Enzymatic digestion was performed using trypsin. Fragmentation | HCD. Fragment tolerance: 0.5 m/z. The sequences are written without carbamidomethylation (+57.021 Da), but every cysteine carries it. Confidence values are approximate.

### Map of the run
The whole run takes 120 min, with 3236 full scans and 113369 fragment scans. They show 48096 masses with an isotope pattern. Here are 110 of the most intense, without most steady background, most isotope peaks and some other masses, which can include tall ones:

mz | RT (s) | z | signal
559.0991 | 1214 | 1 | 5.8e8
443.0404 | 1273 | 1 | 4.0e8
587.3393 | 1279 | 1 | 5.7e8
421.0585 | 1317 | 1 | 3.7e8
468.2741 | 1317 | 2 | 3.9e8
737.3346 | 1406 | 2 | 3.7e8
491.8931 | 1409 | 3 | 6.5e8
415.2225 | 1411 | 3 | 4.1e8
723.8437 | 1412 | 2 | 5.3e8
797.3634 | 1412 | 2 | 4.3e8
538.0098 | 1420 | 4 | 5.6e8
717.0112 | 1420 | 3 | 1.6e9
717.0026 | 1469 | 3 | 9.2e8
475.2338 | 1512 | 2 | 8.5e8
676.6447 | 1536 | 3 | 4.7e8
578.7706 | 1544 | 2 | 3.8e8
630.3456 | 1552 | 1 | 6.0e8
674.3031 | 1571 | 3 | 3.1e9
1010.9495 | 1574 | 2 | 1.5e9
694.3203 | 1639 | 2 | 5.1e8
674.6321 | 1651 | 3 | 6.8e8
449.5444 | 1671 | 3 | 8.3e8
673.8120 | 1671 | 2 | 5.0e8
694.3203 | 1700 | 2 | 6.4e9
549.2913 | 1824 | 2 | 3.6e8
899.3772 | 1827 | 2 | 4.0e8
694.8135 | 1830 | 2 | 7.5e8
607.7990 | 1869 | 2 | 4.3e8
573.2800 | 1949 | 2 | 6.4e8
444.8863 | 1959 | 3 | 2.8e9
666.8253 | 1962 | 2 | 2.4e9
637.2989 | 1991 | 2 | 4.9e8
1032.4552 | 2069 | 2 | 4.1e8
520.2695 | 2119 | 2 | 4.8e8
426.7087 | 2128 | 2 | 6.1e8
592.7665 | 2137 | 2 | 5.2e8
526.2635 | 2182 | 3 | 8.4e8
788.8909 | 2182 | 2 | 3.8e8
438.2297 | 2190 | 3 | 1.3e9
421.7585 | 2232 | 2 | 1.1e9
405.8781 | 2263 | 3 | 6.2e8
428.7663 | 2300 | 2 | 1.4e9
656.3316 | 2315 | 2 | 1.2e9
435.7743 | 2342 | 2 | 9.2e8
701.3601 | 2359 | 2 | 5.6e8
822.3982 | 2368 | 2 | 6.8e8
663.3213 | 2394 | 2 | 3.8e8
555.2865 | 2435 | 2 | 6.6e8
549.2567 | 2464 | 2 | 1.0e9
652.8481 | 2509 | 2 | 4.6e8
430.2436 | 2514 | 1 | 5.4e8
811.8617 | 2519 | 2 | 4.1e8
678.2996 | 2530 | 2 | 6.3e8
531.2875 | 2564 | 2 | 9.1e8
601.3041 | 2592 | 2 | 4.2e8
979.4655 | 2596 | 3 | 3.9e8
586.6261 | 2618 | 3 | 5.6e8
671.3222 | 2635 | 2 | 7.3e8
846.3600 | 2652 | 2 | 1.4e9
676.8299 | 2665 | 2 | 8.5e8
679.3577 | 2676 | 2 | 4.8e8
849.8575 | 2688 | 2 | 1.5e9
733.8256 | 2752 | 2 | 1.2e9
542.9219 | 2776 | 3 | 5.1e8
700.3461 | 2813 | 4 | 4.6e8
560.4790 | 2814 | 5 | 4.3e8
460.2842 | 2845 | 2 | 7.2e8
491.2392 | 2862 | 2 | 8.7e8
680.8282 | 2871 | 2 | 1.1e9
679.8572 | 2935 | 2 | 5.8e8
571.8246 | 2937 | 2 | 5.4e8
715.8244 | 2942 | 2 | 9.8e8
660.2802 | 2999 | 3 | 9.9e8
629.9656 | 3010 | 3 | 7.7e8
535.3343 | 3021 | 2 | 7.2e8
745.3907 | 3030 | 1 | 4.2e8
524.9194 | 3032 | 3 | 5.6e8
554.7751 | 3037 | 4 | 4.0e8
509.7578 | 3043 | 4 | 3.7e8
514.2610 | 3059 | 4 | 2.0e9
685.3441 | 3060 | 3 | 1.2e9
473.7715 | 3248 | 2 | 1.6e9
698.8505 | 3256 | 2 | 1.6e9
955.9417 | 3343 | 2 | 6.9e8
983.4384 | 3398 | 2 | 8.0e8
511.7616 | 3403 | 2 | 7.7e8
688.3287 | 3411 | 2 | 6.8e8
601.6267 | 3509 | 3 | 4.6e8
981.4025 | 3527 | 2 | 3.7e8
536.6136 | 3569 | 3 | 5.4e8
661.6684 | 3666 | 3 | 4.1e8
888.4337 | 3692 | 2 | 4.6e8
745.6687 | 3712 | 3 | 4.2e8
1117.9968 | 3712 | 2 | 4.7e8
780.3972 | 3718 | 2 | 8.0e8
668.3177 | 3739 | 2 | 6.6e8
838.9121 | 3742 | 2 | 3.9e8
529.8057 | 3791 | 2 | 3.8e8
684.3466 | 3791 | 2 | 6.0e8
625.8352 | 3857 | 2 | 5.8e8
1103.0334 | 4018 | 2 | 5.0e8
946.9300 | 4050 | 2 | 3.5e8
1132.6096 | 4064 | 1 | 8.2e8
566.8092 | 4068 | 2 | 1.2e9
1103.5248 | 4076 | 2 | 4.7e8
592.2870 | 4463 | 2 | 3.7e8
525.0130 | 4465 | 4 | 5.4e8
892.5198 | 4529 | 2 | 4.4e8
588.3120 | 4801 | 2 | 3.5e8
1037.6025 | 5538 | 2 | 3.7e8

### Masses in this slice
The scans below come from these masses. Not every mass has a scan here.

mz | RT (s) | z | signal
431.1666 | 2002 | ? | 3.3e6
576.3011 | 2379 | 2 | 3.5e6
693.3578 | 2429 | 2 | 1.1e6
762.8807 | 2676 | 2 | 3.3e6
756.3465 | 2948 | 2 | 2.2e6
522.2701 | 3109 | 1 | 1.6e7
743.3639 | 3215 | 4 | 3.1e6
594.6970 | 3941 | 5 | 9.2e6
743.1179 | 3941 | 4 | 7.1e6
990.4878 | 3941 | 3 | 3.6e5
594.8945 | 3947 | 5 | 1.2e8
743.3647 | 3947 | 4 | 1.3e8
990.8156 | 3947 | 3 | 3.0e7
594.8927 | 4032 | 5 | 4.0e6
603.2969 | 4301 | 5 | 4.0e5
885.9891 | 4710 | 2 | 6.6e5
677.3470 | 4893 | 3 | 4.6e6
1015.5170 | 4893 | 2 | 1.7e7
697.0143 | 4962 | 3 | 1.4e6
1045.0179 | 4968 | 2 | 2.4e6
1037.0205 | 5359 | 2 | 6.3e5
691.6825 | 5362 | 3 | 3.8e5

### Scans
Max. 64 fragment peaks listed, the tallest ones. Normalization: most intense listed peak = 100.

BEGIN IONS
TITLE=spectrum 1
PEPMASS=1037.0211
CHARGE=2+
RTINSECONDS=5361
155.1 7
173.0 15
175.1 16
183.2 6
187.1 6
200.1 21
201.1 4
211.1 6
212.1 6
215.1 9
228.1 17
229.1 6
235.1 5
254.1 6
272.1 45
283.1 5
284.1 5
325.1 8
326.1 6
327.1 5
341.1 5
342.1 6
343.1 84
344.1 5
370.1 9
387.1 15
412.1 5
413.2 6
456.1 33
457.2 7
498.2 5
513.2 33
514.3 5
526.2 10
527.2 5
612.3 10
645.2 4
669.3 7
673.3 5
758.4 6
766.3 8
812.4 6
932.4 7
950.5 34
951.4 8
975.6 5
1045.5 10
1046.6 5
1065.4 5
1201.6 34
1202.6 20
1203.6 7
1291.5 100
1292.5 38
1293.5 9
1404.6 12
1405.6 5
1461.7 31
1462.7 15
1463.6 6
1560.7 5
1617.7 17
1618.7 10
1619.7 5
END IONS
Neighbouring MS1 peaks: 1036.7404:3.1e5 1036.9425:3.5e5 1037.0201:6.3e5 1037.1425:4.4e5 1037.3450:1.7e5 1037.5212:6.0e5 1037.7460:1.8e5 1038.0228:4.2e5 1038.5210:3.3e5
Plausible peptides:
  [+43.0058]-EVALGVGIPEDAIFTMPDR, probable
Peaks accounted for: 1291.5 y11 | 343.1 b3 | 272.1 b2 | 1292.5 y11 isotope | 950.5 y8 | 513.2 b5 | 456.1 b4 | 1461.7 y13 | 1617.7 y15 | 175.1 y1 | 1462.7 y13 isotope | 387.1 y3 | 173.0 b1 | 1404.6 y12 | 612.3 b6 | 1618.7 y15 isotope | 370.1 y3-NH3 | 766.3 y6 | 325.1 b3-H2O | 951.4 y8 isotope | 457.2 b4 isotope | 669.3 b7 | 932.4 y8-H2O | 254.1 b2-H2O | 1560.7 y14 | 514.3 b5 isotope | 1405.6 y12 isotope | 1065.4 y9

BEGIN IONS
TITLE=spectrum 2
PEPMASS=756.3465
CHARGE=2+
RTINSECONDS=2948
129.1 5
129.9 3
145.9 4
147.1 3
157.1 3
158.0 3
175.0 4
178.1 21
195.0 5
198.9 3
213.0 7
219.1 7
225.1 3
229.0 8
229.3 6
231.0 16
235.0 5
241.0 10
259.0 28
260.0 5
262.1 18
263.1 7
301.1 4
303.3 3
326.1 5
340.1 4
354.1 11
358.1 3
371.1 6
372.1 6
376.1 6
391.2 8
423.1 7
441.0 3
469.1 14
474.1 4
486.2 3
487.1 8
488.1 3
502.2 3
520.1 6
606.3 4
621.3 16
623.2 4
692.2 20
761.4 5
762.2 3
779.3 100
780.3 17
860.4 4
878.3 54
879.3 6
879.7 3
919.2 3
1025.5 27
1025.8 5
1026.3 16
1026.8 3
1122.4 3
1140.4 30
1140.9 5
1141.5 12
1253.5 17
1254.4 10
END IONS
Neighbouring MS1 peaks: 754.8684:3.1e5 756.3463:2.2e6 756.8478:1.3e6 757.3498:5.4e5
Plausible peptides:
  EELDFVSATEESR, confident
Peaks accounted for: 779.3 y7 | 878.3 y8 | 1140.4 y10 | 259.0 b2 | 1025.5 y9 | 692.2 y6 | 262.1 y2 | 780.3 y7 isotope | 1253.5 y11 | 231.0 a2 | 621.3 y5 | 469.1 b4-H2O | 354.1 b3-H2O | 1254.4 y11 isotope | 241.0 b2-H2O | 391.2 y3 | 487.1 b4 | 879.3 y8 isotope | 520.1 y4 | 175.0 y1 | 606.3 a5 | 860.4 y8-H2O | 1122.4 y10-H2O | 157.1 y1-H2O | 488.1 b4 isotope | 502.2 y4-H2O

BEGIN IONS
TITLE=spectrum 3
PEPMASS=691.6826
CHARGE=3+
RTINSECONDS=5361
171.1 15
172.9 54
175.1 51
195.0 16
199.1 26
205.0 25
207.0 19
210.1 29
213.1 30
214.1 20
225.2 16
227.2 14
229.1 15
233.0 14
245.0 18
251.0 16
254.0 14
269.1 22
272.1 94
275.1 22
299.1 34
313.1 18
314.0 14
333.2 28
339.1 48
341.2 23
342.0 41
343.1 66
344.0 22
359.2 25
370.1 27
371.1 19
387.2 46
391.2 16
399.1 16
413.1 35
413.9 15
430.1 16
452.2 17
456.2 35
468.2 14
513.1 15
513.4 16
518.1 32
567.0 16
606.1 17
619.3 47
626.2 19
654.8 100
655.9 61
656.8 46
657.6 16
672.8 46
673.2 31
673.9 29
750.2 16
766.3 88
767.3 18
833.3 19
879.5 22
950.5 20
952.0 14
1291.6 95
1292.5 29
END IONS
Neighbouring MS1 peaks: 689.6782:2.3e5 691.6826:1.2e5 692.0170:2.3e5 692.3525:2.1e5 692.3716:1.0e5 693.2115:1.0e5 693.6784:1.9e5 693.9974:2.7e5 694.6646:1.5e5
Same neutral mass as scan 1, at another charge and at about the same time. Recurring here: scan 1's b3, b4, b5, y1, y3, y6, y8 and y11.
Plausible peptides:
  [+43.0058]-EVALGVGIPEDAIFTMPDR, probable
Peaks accounted for: 654.8 b13 2+ | 1291.6 y11 | 272.1 b2 | 766.3 y6 | 343.1 b3 | 172.9 b1 | 175.1 y1 | 619.3 y5 | 387.2 y3 | 456.2 b4 | 518.1 y4 | 1292.5 y11 isotope | 370.1 y3-NH3 | 879.5 b9 | 950.5 y8 | 767.3 y6 isotope | 513.1 b5 | 254.0 b2-H2O

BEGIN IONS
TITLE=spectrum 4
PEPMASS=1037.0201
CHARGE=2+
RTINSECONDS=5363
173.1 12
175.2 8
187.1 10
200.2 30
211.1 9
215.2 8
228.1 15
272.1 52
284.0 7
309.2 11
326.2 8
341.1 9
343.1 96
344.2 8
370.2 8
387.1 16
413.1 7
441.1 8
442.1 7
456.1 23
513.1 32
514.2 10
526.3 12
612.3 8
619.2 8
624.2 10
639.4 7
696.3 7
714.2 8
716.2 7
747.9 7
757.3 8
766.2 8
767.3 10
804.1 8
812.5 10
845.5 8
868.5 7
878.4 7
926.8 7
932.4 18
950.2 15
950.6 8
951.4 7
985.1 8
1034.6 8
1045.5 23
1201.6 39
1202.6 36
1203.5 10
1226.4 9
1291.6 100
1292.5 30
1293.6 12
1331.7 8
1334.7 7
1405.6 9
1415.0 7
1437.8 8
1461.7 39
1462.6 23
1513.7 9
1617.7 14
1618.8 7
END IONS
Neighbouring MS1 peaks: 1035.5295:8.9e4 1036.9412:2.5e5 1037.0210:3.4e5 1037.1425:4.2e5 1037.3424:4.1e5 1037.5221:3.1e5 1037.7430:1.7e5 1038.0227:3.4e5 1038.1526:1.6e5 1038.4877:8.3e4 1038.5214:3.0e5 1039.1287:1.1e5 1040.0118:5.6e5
The same neutral mass as scan 3, in a different charge state and at about the same time. Shared peaks include that scan's b4, b5, y1, y3, y5, y6, y8 and y11.
Plausible peptides:
  [+43.0058]-EVALGVGIPEDAIFTMPDR, probable
Peaks accounted for: 1291.6 y11 | 343.1 b3 | 272.1 b2 | 1461.7 y13 | 513.1 b5 | 1292.5 y11 isotope | 1462.6 y13 isotope | 456.1 b4 | 932.4 y8-H2O | 387.1 y3 | 950.2 y8 | 1617.7 y15 | 173.1 b1 | 514.2 b5 isotope | 612.3 b6 | 175.2 y1 | 370.2 y3-NH3 | 766.2 y6 | 619.2 y5 | 1618.8 y15 isotope

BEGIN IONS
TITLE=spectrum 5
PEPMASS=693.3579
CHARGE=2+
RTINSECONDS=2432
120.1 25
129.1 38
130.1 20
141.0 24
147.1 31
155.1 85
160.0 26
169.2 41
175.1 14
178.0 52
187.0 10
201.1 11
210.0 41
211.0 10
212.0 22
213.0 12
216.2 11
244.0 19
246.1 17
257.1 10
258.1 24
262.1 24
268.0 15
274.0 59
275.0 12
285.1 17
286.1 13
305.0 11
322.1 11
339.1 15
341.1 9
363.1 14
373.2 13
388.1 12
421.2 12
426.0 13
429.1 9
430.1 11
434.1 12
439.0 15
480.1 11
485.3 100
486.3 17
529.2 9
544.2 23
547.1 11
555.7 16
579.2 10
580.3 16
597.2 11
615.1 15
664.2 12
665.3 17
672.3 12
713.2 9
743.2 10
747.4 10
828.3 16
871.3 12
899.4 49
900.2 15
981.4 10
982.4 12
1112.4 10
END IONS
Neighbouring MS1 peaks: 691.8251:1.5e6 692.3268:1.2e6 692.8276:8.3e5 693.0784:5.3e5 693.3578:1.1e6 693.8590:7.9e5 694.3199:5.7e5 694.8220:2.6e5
Plausible peptides:
  [+43.0058]-VMVDANEVPIQK, probable
Peaks accounted for: 485.3 y4 | 274.0 b2 | 129.1 y1-H2O | 147.1 y1 | 258.1 y2-NH3 | 246.1 a2 | 486.3 y4 isotope | 373.2 b3 | 388.1 y3 | 981.4 b9-NH3 | 1112.4 y10 | 713.2 y6

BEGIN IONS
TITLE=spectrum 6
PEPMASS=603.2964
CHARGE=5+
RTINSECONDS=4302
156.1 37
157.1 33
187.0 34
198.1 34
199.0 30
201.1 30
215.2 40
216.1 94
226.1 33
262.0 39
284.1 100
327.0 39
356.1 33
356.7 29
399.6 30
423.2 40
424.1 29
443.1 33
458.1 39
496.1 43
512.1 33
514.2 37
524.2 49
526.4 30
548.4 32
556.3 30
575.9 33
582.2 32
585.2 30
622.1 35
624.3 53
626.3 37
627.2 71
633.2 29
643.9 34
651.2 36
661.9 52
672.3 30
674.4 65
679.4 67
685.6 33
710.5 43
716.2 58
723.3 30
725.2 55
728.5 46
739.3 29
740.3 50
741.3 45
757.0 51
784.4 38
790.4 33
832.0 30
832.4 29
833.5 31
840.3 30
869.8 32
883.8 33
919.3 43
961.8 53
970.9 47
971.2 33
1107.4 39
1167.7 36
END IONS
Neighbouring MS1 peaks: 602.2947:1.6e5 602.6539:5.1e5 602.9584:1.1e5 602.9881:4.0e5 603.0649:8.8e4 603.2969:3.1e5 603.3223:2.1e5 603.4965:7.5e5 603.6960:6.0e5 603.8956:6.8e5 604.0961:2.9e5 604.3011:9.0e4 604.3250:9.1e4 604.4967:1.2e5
Plausible peptides:
  [+43.0058]-IESQENSKLSQEFHSLEDKLDLDHK, likely
Peaks accounted for: 284.1 y2 | 627.2 y5 | 725.2 y12 2+ | 740.3 y6 | 970.9 y16 2+ | 512.1 y4 | 685.6 y17 3+ | 832.4 y21-H2O 3+ or y21-NH3 3+

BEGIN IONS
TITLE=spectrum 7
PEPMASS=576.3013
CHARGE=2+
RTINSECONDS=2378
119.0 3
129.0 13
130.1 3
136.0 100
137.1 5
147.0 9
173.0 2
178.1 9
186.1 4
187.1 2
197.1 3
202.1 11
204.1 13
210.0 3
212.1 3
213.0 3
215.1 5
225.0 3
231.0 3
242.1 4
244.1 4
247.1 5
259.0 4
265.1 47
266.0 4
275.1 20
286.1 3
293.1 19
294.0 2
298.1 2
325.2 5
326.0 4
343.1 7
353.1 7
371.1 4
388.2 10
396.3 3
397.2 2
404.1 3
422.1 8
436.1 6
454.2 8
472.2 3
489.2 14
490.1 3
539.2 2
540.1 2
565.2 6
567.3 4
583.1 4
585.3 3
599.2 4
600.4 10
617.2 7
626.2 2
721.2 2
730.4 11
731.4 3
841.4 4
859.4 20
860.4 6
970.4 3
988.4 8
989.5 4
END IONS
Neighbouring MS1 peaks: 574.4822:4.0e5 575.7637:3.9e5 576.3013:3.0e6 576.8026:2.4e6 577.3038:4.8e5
Plausible peptides:
  YEELQTLAGK, confident
Peaks accounted for: 265.1 a2 | 275.1 y3 | 859.4 y8 | 293.1 b2 | 489.2 y5 | 204.1 y2 | 129.0 y1-H2O | 730.4 y7 | 388.2 y4 | 147.0 y1 | 988.4 y9 or b9-NH3 | 422.1 b3 | 617.2 y6 | 841.4 y8-H2O | 186.1 y2-H2O | 599.2 y6-H2O | 567.3 prec-H2O 2+ | 490.1 y5 isotope | 404.1 b3-H2O | 731.4 y7 isotope | 970.4 y9-H2O

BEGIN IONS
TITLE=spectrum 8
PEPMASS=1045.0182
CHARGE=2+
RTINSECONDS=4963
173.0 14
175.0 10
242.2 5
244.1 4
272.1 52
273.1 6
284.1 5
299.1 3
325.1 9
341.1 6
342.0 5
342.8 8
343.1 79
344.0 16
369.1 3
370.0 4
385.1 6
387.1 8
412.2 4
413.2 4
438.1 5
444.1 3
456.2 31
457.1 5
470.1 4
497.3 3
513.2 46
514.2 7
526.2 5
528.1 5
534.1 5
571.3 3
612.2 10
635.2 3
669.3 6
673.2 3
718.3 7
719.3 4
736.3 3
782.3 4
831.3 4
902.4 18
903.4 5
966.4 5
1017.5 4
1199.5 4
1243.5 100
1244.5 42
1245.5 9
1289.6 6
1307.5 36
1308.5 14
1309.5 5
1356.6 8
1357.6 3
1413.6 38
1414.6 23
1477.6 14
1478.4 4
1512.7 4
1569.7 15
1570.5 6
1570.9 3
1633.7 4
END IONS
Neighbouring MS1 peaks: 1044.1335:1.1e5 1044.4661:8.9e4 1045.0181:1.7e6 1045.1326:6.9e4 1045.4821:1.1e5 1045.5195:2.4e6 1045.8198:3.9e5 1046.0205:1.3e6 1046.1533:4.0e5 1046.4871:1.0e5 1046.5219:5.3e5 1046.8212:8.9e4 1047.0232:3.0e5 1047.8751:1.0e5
Compared with scan 1, this peptide measures about 15.99 Da heavier. Shared peaks include scan 1's b2, b3, b4, b5, b6, b7, y1 and y3. Shifted by that mass: that scan's y6 to 782.3, y8 to 966.4, y11 to 1307.5, y13 to 1477.6, y15 to 1633.7.
Plausible peptides:
  [+43.0058]-EVALGVGIPEDAIFTM[+15.9949]PDR, probable
Peaks accounted for: 343.1 b3 | 272.1 b2 | 513.2 b5 | 1307.5 y11 | 456.2 b4 | 1477.6 y13 | 1308.5 y11 isotope | 173.0 b1 | 612.2 b6 | 175.0 y1 | 325.1 b3-H2O | 387.1 y3 | 514.2 b5 isotope | 669.3 b7 | 534.1 y4 | 457.1 b4 isotope | 438.1 b4-H2O | 966.4 y8 | 1633.7 y15 | 244.1 a2 | 782.3 y6 | 635.2 y5 | 369.1 y3-H2O

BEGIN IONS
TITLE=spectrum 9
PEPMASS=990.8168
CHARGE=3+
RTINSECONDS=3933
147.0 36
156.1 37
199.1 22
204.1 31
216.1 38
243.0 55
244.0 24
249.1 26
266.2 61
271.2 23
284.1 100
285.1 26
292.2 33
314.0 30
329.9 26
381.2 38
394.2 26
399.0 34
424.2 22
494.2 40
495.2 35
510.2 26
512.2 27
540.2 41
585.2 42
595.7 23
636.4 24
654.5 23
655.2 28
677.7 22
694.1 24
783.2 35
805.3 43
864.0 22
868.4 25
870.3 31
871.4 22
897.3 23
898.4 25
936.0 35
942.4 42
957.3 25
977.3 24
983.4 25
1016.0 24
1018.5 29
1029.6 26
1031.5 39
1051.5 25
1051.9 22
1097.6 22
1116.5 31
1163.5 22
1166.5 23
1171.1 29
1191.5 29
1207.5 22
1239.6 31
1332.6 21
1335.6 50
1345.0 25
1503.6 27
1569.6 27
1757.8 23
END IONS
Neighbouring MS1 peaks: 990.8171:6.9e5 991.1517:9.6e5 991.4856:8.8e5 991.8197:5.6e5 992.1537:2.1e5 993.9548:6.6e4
Plausible peptides:
  IESQENSKLSQ[+0.9840]EFHSLEDKLDLDHK, possible
  IESQENSKLSQEFHSLEDKLDLDHK as its M+1 isotope, unlikely
A deamidated peptide is hard to tell from a heavier isotope of the unmodified one.
Fragments explained for the first candidate: 284.1 y2 | 243.0 b2 | 942.4 b24 3+ | 494.2 y4-H2O | 147.0 y1 | 399.0 y3 | 1116.5 b10 | 314.0 y5 2+ | 1503.6 b13-H2O | 512.2 y4 | 1029.6 b9 | 868.4 y7 | 898.4 b8-H2O | 983.4 y8 | 1163.5 b20-H2O 2+ | 1051.9 b18 2+ | 1207.5 y10-H2O

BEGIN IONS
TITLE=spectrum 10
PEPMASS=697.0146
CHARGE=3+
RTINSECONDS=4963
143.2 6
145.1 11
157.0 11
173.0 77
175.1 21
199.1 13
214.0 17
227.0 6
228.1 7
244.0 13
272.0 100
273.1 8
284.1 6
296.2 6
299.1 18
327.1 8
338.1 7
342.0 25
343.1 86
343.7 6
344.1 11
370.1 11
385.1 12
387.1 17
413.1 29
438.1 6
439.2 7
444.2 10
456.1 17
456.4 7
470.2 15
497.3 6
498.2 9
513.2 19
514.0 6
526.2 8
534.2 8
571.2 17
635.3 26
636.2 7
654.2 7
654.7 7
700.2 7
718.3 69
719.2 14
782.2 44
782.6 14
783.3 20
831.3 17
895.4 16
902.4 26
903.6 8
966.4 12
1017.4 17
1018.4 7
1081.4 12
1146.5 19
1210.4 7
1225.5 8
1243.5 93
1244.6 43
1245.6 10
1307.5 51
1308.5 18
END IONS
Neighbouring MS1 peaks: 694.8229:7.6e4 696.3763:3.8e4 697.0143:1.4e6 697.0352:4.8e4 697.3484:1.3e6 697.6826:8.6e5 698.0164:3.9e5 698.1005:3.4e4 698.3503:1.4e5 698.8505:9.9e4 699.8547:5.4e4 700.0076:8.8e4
The same neutral mass as scan 8, at another charge and at about the same time. The peaks in common include that scan's b5, y1, y3, y4, y5, y6, y8 and y11.
Plausible peptides:
  [+43.0058]-EVALGVGIPEDAIFTM[+15.9949]PDR, probable
Peaks accounted for: 272.0 b2 | 343.1 b3 | 173.0 b1 | 1307.5 y11 | 782.2 y6 | 635.3 y5 | 175.1 y1 | 513.2 b5 | 1308.5 y11 isotope | 387.1 y3 | 456.1 b4 | 895.4 y7 | 244.0 a2 | 1081.4 y9 | 966.4 y8 | 157.0 y1-H2O | 370.1 y3-NH3 | 534.2 y4 | 636.2 y5 isotope | 1210.4 y10 | 514.0 b5 isotope | 438.1 b4-H2O

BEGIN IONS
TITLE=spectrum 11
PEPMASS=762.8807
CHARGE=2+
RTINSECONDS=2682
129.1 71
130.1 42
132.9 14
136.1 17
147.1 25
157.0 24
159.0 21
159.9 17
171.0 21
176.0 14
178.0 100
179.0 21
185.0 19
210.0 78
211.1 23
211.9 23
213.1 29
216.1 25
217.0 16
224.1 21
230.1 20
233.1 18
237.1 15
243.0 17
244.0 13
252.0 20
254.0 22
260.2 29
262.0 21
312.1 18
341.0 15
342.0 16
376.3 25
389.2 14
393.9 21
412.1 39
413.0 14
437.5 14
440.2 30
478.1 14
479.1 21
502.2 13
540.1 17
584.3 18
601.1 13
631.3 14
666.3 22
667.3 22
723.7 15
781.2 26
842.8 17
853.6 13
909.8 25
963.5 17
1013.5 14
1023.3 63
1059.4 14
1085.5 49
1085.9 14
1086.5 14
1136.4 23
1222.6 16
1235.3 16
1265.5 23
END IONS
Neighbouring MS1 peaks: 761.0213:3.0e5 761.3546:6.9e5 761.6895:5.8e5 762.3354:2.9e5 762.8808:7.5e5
Plausible peptides:
  STNHPEDLELELK, confident
Peaks accounted for: 129.1 y1-H2O | 1023.3 b9 | 1085.5 y9 | 412.1 a4 | 440.2 b4 | 260.2 y2 | 781.2 b7 | 147.1 y1 | 1136.4 b10 | 1265.5 b11 | 666.3 b6 | 171.0 b2-H2O | 1222.6 y10 | 389.2 y3 | 631.3 y5 | 502.2 y4

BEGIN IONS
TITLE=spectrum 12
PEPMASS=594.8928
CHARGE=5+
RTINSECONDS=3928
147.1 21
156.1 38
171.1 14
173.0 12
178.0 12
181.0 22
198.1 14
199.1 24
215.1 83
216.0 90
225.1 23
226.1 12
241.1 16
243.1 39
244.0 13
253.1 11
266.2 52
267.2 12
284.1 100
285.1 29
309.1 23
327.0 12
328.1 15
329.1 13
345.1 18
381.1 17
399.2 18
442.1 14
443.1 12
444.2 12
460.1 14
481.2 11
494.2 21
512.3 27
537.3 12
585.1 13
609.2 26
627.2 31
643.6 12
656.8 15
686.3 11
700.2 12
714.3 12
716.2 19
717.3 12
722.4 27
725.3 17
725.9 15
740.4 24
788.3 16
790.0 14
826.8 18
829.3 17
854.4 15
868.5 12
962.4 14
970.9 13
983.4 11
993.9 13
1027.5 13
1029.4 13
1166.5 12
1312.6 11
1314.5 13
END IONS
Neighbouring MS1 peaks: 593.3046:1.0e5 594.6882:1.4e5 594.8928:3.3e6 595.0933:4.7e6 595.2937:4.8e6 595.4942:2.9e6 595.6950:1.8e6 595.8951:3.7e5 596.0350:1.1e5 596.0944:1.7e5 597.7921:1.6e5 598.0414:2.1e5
Plausible peptides:
  IESQEN[+0.9840]SKLSQEFHSLEDKLDLDHK, possible
  IESQ[+0.9840]ENSKLSQEFHSLEDKLDLDHK, unlikely
  IESQENSKLSQEFHSLEDKLDLDHK as its M+1 isotope, unlikely
Fragments explained for the first candidate: 284.1 y2 | 215.1 a2 | 266.2 y2-H2O | 243.1 b2 | 627.2 y5 | 512.3 y4 | 722.4 y6-H2O | 609.2 y5-H2O | 740.4 y6 | 225.1 b2-H2O | 147.1 y1 | 399.2 y3 | 725.3 y12 2+ | 381.1 y3-H2O | 656.8 y11 2+ | 1027.5 y17 2+ | 970.9 y16 2+ | 868.5 y7 | 1312.6 y11 | 983.4 y8

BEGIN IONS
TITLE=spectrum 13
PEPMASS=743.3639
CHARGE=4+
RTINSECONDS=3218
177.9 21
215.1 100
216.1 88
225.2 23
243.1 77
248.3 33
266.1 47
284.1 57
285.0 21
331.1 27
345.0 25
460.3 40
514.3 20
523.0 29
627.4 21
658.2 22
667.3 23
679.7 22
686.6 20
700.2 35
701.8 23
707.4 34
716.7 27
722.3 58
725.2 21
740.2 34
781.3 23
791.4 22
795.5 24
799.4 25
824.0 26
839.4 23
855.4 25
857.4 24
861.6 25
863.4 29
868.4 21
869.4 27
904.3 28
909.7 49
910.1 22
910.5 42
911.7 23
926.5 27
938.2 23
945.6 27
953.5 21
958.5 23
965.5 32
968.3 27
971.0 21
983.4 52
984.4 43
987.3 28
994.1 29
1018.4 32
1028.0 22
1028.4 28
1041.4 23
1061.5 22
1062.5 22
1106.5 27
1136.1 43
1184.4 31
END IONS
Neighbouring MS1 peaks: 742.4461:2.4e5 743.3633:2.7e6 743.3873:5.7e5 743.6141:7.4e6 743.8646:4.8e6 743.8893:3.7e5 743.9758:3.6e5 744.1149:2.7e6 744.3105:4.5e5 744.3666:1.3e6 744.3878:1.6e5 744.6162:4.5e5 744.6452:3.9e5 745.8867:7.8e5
Plausible peptides:
  IESQEN[+0.9840]SKLSQEFHSLEDKLDLDHK, possible
  IESQ[+0.9840]ENSKLSQEFHSLEDKLDLDHK, unlikely
  IESQENSKLSQ[+0.9840]EFHSLEDKLDLDHK, unlikely
The peaks do not settle the modification site.
Fragments explained for the first candidate: 215.1 a2 | 243.1 b2 | 284.1 y2 | 983.4 y8 | 266.1 y2-H2O | 740.2 y6 | 863.4 y14 2+ | 799.4 y13 2+ | 795.5 y20 3+ | 701.8 b18 3+ | 910.1 y23 3+ | 1028.0 y17 2+ | 971.0 y16 2+ | 627.4 y5 | 868.4 y7 | 725.2 y12 2+

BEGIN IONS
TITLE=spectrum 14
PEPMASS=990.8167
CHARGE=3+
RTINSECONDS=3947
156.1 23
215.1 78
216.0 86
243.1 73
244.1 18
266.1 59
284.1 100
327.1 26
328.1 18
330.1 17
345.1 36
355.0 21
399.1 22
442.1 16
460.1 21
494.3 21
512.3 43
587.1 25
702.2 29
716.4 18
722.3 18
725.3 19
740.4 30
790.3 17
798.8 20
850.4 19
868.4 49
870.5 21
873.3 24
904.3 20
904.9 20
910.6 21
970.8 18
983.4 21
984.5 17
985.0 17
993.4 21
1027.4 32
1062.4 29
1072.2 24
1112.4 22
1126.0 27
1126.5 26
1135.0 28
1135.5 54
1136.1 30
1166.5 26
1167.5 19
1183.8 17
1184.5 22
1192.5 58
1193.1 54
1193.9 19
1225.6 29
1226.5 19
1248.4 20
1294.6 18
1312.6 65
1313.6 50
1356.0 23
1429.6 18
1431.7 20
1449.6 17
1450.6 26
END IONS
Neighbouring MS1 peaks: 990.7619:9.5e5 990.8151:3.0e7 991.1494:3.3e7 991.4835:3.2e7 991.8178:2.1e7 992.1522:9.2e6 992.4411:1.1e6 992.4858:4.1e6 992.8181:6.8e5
Plausible peptides:
  IESQEN[+0.9840]SKLSQEFHSLEDKLDLDHK, probable
Peaks accounted for: 284.1 y2 | 215.1 a2 | 243.1 b2 | 1312.6 y11 | 266.1 y2-H2O | 1192.5 y20 2+ | 1135.5 y19 2+ | 1313.6 y11 isotope | 868.4 y7 | 512.3 y4 | 1027.4 y17 2+ | 740.4 y6 | 1225.6 y10 | 702.2 b6 | 1126.0 y19-H2O 2+ | 587.1 b5 | 873.3 b15 2+ | 399.1 y3 | 1112.4 y9 | 494.3 y4-H2O | 983.4 y8 | 798.8 y13 2+ | 1226.5 y10 isotope | 850.4 y7-H2O | 725.3 y12 2+ | 716.4 y12-H2O 2+ | 970.8 y16 2+ | 1294.6 y11-H2O | 1429.6 y24 2+ | 985.0 prec-H2O 3+ | 330.1 b3 | 1449.6 y12

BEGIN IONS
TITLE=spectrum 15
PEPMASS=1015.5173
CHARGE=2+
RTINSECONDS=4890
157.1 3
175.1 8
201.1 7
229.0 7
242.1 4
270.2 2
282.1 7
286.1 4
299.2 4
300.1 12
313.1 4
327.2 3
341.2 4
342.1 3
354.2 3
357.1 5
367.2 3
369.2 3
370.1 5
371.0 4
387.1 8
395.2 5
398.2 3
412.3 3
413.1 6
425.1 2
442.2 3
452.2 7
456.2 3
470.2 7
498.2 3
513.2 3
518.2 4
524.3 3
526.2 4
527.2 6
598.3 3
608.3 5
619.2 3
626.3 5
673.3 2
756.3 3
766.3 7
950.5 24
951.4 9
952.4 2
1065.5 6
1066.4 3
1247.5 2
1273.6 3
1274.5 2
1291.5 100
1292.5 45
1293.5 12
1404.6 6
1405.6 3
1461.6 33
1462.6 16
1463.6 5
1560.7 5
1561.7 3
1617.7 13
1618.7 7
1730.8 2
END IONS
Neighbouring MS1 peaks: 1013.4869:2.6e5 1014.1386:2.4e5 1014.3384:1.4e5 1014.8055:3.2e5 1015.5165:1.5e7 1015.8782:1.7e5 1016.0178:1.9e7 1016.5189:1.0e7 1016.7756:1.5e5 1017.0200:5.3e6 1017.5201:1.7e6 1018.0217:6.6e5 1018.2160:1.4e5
Against scan 4, this peptide measures about 43.01 Da lighter. The peaks in common include scan 4's y1, y3, y5, y6, y8, y11, y13 and y15. Moved by the same mass: that scan's b2 to 229.0, b3 to 300.1, b4 to 413.1, b5 to 470.2.
Plausible peptides:
  EVALGVGIPEDAIFTMPDR, confident
Peaks accounted for: 1291.5 y11 | 1292.5 y11 isotope | 1461.6 y13 | 950.5 y8 | 1462.6 y13 isotope | 1617.7 y15 | 300.1 b3 | 951.4 y8 isotope | 175.1 y1 | 387.1 y3 | 1618.7 y15 isotope | 282.1 b3-H2O | 201.1 a2 | 452.2 b5-H2O | 229.0 b2 | 766.3 y6 | 470.2 b5 | 1065.5 y9 | 1404.6 y12 | 413.1 b4 | 370.1 y3-NH3 | 626.3 b7 | 1560.7 y14 | 395.2 b4-H2O | 608.3 b7-H2O | 518.2 y4 | 619.2 y5 | 598.3 a7 | 1273.6 y11-H2O | 442.2 a5 | 1561.7 y14 isotope | 157.1 y1-H2O | 1405.6 y12 isotope | 1066.4 y9 isotope | 369.2 y3-H2O | 1730.8 y16

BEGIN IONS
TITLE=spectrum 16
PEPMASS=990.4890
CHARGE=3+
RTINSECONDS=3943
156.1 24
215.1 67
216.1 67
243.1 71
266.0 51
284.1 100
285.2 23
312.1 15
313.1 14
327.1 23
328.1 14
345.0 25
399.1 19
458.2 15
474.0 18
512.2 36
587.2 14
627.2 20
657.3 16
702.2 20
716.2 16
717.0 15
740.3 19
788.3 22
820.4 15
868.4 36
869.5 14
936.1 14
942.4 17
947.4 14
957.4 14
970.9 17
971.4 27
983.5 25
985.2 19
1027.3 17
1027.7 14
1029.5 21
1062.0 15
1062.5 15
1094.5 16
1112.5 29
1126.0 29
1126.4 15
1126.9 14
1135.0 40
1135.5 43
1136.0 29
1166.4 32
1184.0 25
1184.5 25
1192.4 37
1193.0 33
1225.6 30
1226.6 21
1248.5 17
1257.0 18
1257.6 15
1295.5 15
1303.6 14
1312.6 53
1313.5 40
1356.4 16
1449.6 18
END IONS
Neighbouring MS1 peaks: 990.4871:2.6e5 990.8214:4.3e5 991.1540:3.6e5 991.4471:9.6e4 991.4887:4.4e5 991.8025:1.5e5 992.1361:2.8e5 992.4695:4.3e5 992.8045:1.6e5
Relative to scan 14, the neutral mass is about 0.98 Da lighter. Recurring here: scan 14's y8, y9, y10, y11, y12, y17 2+, y19 2+ and y20 2+.
Plausible peptides:
  IESQENSKLSQEFHSLEDKLDLDHK, confident
Peaks accounted for: 284.1 y2 | 243.1 b2 | 215.1 a2 | 1312.6 y11 | 266.0 y2-H2O | 1135.5 y19 2+ | 1313.5 y11 isotope | 1192.4 y20 2+ | 868.4 y7 | 512.2 y4 | 1225.6 y10 | 1126.0 y19-H2O 2+ | 1112.5 y9 | 971.4 y16 2+ | 983.5 y8 | 788.3 b7 | 1029.5 b9 | 627.2 y5 | 399.1 y3 | 740.3 y6 | 1449.6 y12 | 1257.0 y21 2+ | 1027.3 y17 2+ | 1094.5 y9-H2O | 312.1 b3-H2O | 820.4 b14-H2O 2+ or b21 3+ | 458.2 b4 | 587.2 b5 | 869.5 y7 isotope

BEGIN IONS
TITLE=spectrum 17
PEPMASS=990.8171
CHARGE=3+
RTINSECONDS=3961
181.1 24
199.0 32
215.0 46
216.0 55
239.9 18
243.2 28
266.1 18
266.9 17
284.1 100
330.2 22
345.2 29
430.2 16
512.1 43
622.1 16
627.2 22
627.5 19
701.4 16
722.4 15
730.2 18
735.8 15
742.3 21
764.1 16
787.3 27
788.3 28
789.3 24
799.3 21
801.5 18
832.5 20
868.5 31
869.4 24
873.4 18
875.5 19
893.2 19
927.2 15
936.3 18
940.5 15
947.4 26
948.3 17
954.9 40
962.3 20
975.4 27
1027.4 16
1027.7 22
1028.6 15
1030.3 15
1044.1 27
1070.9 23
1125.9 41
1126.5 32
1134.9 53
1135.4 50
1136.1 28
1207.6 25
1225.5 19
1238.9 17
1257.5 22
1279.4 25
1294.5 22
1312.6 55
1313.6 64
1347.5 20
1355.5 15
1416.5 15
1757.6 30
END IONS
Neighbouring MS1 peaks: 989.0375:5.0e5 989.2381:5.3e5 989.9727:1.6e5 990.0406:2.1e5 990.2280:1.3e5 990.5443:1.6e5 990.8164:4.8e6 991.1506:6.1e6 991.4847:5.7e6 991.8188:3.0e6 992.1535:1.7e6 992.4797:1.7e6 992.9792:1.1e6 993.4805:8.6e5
The same precursor as scan 14 and at about the same time. The peaks in common include that scan's b3, b15 2+, y2, y4, y7, y10, y11 and y17 2+.
Plausible peptides:
  IESQEN[+0.9840]SKLSQEFHSLEDKLDLDHK, possible
  IESQ[+0.9840]ENSKLSQEFHSLEDKLDLDHK, unlikely
  IESQENSKLSQ[+0.9840]EFHSLEDKLDLDHK, unlikely
The peaks do not settle the modification site.
Fragments explained for the first candidate: 284.1 y2 | 1312.6 y11 | 1134.9 y19 2+ | 215.0 a2 | 512.1 y4 | 868.5 y7 | 243.2 b2 | 1207.6 y10-H2O | 1027.7 y17 2+ | 627.2 y5 | 1257.5 y21 2+ | 330.2 b3 | 799.3 y13 2+ | 1225.5 y10 | 266.1 y2-H2O | 873.4 b15 2+ | 430.2 a4 | 927.2 y15 2+ | 1030.3 b9

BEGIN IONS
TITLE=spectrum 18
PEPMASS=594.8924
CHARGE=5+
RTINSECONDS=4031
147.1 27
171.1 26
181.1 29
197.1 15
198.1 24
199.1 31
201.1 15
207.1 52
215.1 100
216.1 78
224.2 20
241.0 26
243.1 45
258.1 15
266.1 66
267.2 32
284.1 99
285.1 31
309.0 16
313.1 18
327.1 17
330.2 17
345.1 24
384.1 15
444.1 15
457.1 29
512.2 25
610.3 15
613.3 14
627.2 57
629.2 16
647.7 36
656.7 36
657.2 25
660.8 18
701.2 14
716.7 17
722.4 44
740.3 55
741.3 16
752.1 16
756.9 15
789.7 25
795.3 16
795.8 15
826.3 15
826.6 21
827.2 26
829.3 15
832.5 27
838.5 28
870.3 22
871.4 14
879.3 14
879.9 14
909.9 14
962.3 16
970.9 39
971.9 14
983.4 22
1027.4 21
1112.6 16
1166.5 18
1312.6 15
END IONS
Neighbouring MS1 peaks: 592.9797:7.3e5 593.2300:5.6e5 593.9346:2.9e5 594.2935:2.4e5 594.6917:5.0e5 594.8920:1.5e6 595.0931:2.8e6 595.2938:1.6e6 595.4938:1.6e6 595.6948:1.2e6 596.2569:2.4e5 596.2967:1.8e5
The same neutral mass as scan 14, in a different charge state. Shared peaks include that scan's y2, y4, y6, y8, y9, y11, y16 2+ and y17 2+.
Plausible peptides:
  IESQEN[+0.9840]SKLSQEFHSLEDKLDLDHK, likely
  IESQ[+0.9840]ENSKLSQEFHSLEDKLDLDHK, unlikely
The peaks do not settle the modification site.
Fragments explained for the first candidate: 215.1 a2 | 284.1 y2 | 266.1 y2-H2O | 627.2 y5 | 740.3 y6 | 243.1 b2 | 970.9 y16 2+ | 656.7 y11 2+ | 647.7 y16 3+ | 838.5 y21 3+ | 147.1 y1 | 512.2 y4 | 983.4 y8 | 1027.4 y17 2+ | 330.2 b3 | 1112.6 y9 | 741.3 y6 isotope | 1312.6 y11

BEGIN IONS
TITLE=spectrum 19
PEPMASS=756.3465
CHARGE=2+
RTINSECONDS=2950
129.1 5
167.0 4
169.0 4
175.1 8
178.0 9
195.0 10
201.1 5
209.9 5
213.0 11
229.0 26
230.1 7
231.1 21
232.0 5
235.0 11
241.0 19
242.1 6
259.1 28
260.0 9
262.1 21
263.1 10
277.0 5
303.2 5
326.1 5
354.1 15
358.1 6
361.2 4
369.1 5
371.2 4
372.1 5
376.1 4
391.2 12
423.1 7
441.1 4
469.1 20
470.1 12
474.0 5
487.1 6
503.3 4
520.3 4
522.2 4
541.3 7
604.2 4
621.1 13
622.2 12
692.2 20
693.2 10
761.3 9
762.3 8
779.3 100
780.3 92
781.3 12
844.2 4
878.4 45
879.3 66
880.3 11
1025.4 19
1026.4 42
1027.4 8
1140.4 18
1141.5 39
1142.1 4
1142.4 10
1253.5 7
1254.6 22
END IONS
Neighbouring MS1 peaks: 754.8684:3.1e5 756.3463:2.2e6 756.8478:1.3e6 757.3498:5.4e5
The same precursor as scan 2 and at about the same time. Shared peaks include scan 2's y4, y5, y6, y7, y8, y9, y10 and y11.
Plausible peptides:
  EELDFVSATEESR, confident
Peaks accounted for: 779.3 y7 | 878.4 y8 | 259.1 b2 | 262.1 y2 | 231.1 a2 | 692.2 y6 | 469.1 b4-H2O | 241.0 b2-H2O | 1025.4 y9 | 1140.4 y10 | 354.1 b3-H2O | 621.1 y5 | 391.2 y3 | 693.2 y6 isotope | 761.3 y7-H2O | 175.1 y1 | 1253.5 y11 | 487.1 b4 | 372.1 b3 | 604.2 y5-NH3 | 520.3 y4 | 503.3 y4-NH3

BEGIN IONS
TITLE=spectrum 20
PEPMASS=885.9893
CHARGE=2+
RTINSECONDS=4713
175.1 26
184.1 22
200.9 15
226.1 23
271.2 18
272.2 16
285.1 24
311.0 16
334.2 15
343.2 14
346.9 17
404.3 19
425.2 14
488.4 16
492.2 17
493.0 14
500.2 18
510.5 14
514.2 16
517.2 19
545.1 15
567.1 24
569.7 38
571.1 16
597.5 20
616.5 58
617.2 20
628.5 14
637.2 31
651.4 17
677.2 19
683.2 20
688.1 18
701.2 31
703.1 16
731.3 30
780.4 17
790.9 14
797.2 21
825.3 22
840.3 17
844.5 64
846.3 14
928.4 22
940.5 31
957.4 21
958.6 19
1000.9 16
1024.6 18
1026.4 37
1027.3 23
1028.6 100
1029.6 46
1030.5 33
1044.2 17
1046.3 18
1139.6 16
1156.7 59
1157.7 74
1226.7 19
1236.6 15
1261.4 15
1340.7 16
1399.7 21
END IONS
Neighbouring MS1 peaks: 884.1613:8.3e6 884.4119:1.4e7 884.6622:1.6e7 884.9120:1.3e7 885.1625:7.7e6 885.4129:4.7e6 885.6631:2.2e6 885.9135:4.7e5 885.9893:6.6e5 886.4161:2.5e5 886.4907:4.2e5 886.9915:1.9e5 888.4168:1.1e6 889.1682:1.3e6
Plausible peptides:
  [+43.0058]-GIGTNEQAIIDVLTKR, likely
Peaks accounted for: 1028.6 y9 | 844.5 y7 | 1156.7 y10 | 616.5 y5 | 1029.6 y9 isotope | 731.3 y6 | 175.1 y1 | 285.1 y2-H2O | 1399.7 y12 | 957.4 y8 | 797.2 b8-NH3 | 517.2 y4 | 404.3 y3 | 271.2 b3 | 1139.6 y10-NH3 | 1236.6 b12-H2O

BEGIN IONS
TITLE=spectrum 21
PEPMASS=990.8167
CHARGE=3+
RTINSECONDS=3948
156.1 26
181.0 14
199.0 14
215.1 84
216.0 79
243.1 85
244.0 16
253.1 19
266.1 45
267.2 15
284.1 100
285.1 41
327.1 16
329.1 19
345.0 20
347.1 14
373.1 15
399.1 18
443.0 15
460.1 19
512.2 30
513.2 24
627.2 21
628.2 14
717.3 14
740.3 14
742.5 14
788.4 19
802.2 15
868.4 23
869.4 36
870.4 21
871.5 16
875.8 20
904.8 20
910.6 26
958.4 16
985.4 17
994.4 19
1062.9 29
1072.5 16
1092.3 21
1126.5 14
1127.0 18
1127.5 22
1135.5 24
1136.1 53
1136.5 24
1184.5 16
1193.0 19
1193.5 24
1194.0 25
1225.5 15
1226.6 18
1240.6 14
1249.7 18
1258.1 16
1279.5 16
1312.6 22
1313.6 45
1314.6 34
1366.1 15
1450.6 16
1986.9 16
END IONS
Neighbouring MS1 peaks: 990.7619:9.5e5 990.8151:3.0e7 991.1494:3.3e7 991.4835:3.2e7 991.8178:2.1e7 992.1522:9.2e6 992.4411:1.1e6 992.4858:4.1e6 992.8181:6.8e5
Plausible peptides:
  IESQENSKLSQ[+0.9840]EFHSLEDKLDLDHK, possible
Peaks accounted for: 284.1 y2 | 243.1 b2 | 215.1 a2 | 266.1 y2-H2O | 512.2 y4 | 1135.5 y19 2+ | 868.4 y7 | 1312.6 y11 | 1092.3 y18 2+ | 627.2 y5 | 1193.0 y20 2+ | 788.4 b7 | 994.4 b17 2+ | 399.1 y3 | 1225.5 y10 | 740.3 y6 | 1126.5 y19-H2O 2+

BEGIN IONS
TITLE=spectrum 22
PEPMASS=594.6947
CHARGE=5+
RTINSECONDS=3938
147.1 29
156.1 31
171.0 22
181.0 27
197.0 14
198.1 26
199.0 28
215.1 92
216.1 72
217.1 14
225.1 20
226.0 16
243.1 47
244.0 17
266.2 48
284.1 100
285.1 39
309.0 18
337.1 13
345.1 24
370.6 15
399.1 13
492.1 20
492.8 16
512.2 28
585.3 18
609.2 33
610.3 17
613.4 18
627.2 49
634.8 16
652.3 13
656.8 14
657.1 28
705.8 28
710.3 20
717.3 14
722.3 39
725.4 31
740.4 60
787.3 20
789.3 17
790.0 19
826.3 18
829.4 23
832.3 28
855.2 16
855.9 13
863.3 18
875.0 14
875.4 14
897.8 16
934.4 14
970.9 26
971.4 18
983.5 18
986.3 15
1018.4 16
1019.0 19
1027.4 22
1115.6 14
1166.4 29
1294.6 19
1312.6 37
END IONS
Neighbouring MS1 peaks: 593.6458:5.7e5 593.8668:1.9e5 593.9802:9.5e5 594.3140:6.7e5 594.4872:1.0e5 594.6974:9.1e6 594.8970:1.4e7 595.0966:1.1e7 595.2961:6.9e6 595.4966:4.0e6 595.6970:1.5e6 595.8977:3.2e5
Same neutral mass as scan 16, in a different charge state and at about the same time. Recurring here: scan 16's y2, y3, y4, y5, y6, y8, y11 and y17 2+.
Plausible peptides:
  IESQENSKLSQEFHSLEDKLDLDHK, confident
Peaks accounted for: 284.1 y2 | 215.1 a2 | 740.4 y6 | 627.2 y5 | 266.2 y2-H2O | 243.1 b2 | 1312.6 y11 | 725.4 y12 2+ | 147.1 y1 | 512.2 y4 | 970.9 y16 2+ | 829.4 b14 2+ | 1027.4 y17 2+ | 225.1 b2-H2O | 790.0 y13-H2O 2+ | 1294.6 y11-H2O | 863.3 y14 2+ | 983.5 y8 | 613.4 y10 2+ | 370.6 y6 2+ | 656.8 y11 2+ | 1115.6 b19 2+ | 399.1 y3

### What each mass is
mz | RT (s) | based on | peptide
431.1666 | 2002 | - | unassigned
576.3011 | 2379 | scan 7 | YEELQTLAGK
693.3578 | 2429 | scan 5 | [+43.0058]-VMVDANEVPIQK
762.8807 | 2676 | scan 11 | STNHPEDLELELK
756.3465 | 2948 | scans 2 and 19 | EELDFVSATEESR
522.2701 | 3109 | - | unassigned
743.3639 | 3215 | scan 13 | IESQEN[+0.9840]SKLSQEFHSLEDKLDLDHK (site uncertain)
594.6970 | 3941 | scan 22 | IESQENSKLSQEFHSLEDKLDLDHK
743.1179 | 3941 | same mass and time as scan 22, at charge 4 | IESQENSKLSQEFHSLEDKLDLDHK
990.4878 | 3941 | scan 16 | IESQENSKLSQEFHSLEDKLDLDHK
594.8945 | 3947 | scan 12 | IESQEN[+0.9840]SKLSQEFHSLEDKLDLDHK (modification uncertain)
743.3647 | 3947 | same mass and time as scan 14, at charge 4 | IESQEN[+0.9840]SKLSQEFHSLEDKLDLDHK
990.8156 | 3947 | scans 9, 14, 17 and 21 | IESQEN[+0.9840]SKLSQEFHSLEDKLDLDHK
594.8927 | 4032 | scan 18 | IESQEN[+0.9840]SKLSQEFHSLEDKLDLDHK (site uncertain)
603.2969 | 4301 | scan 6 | [+43.0058]-IESQENSKLSQEFHSLEDKLDLDHK (uncertain)
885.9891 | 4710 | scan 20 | [+43.0058]-GIGTNEQAIIDVLTKR (uncertain)
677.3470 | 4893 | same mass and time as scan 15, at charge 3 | EVALGVGIPEDAIFTMPDR
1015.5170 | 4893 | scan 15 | EVALGVGIPEDAIFTMPDR
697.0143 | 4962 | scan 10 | [+43.0058]-EVALGVGIPEDAIFTM[+15.9949]PDR
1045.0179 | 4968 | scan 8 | [+43.0058]-EVALGVGIPEDAIFTM[+15.9949]PDR
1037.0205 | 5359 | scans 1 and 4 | [+43.0058]-EVALGVGIPEDAIFTMPDR
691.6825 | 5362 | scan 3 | [+43.0058]-EVALGVGIPEDAIFTMPDR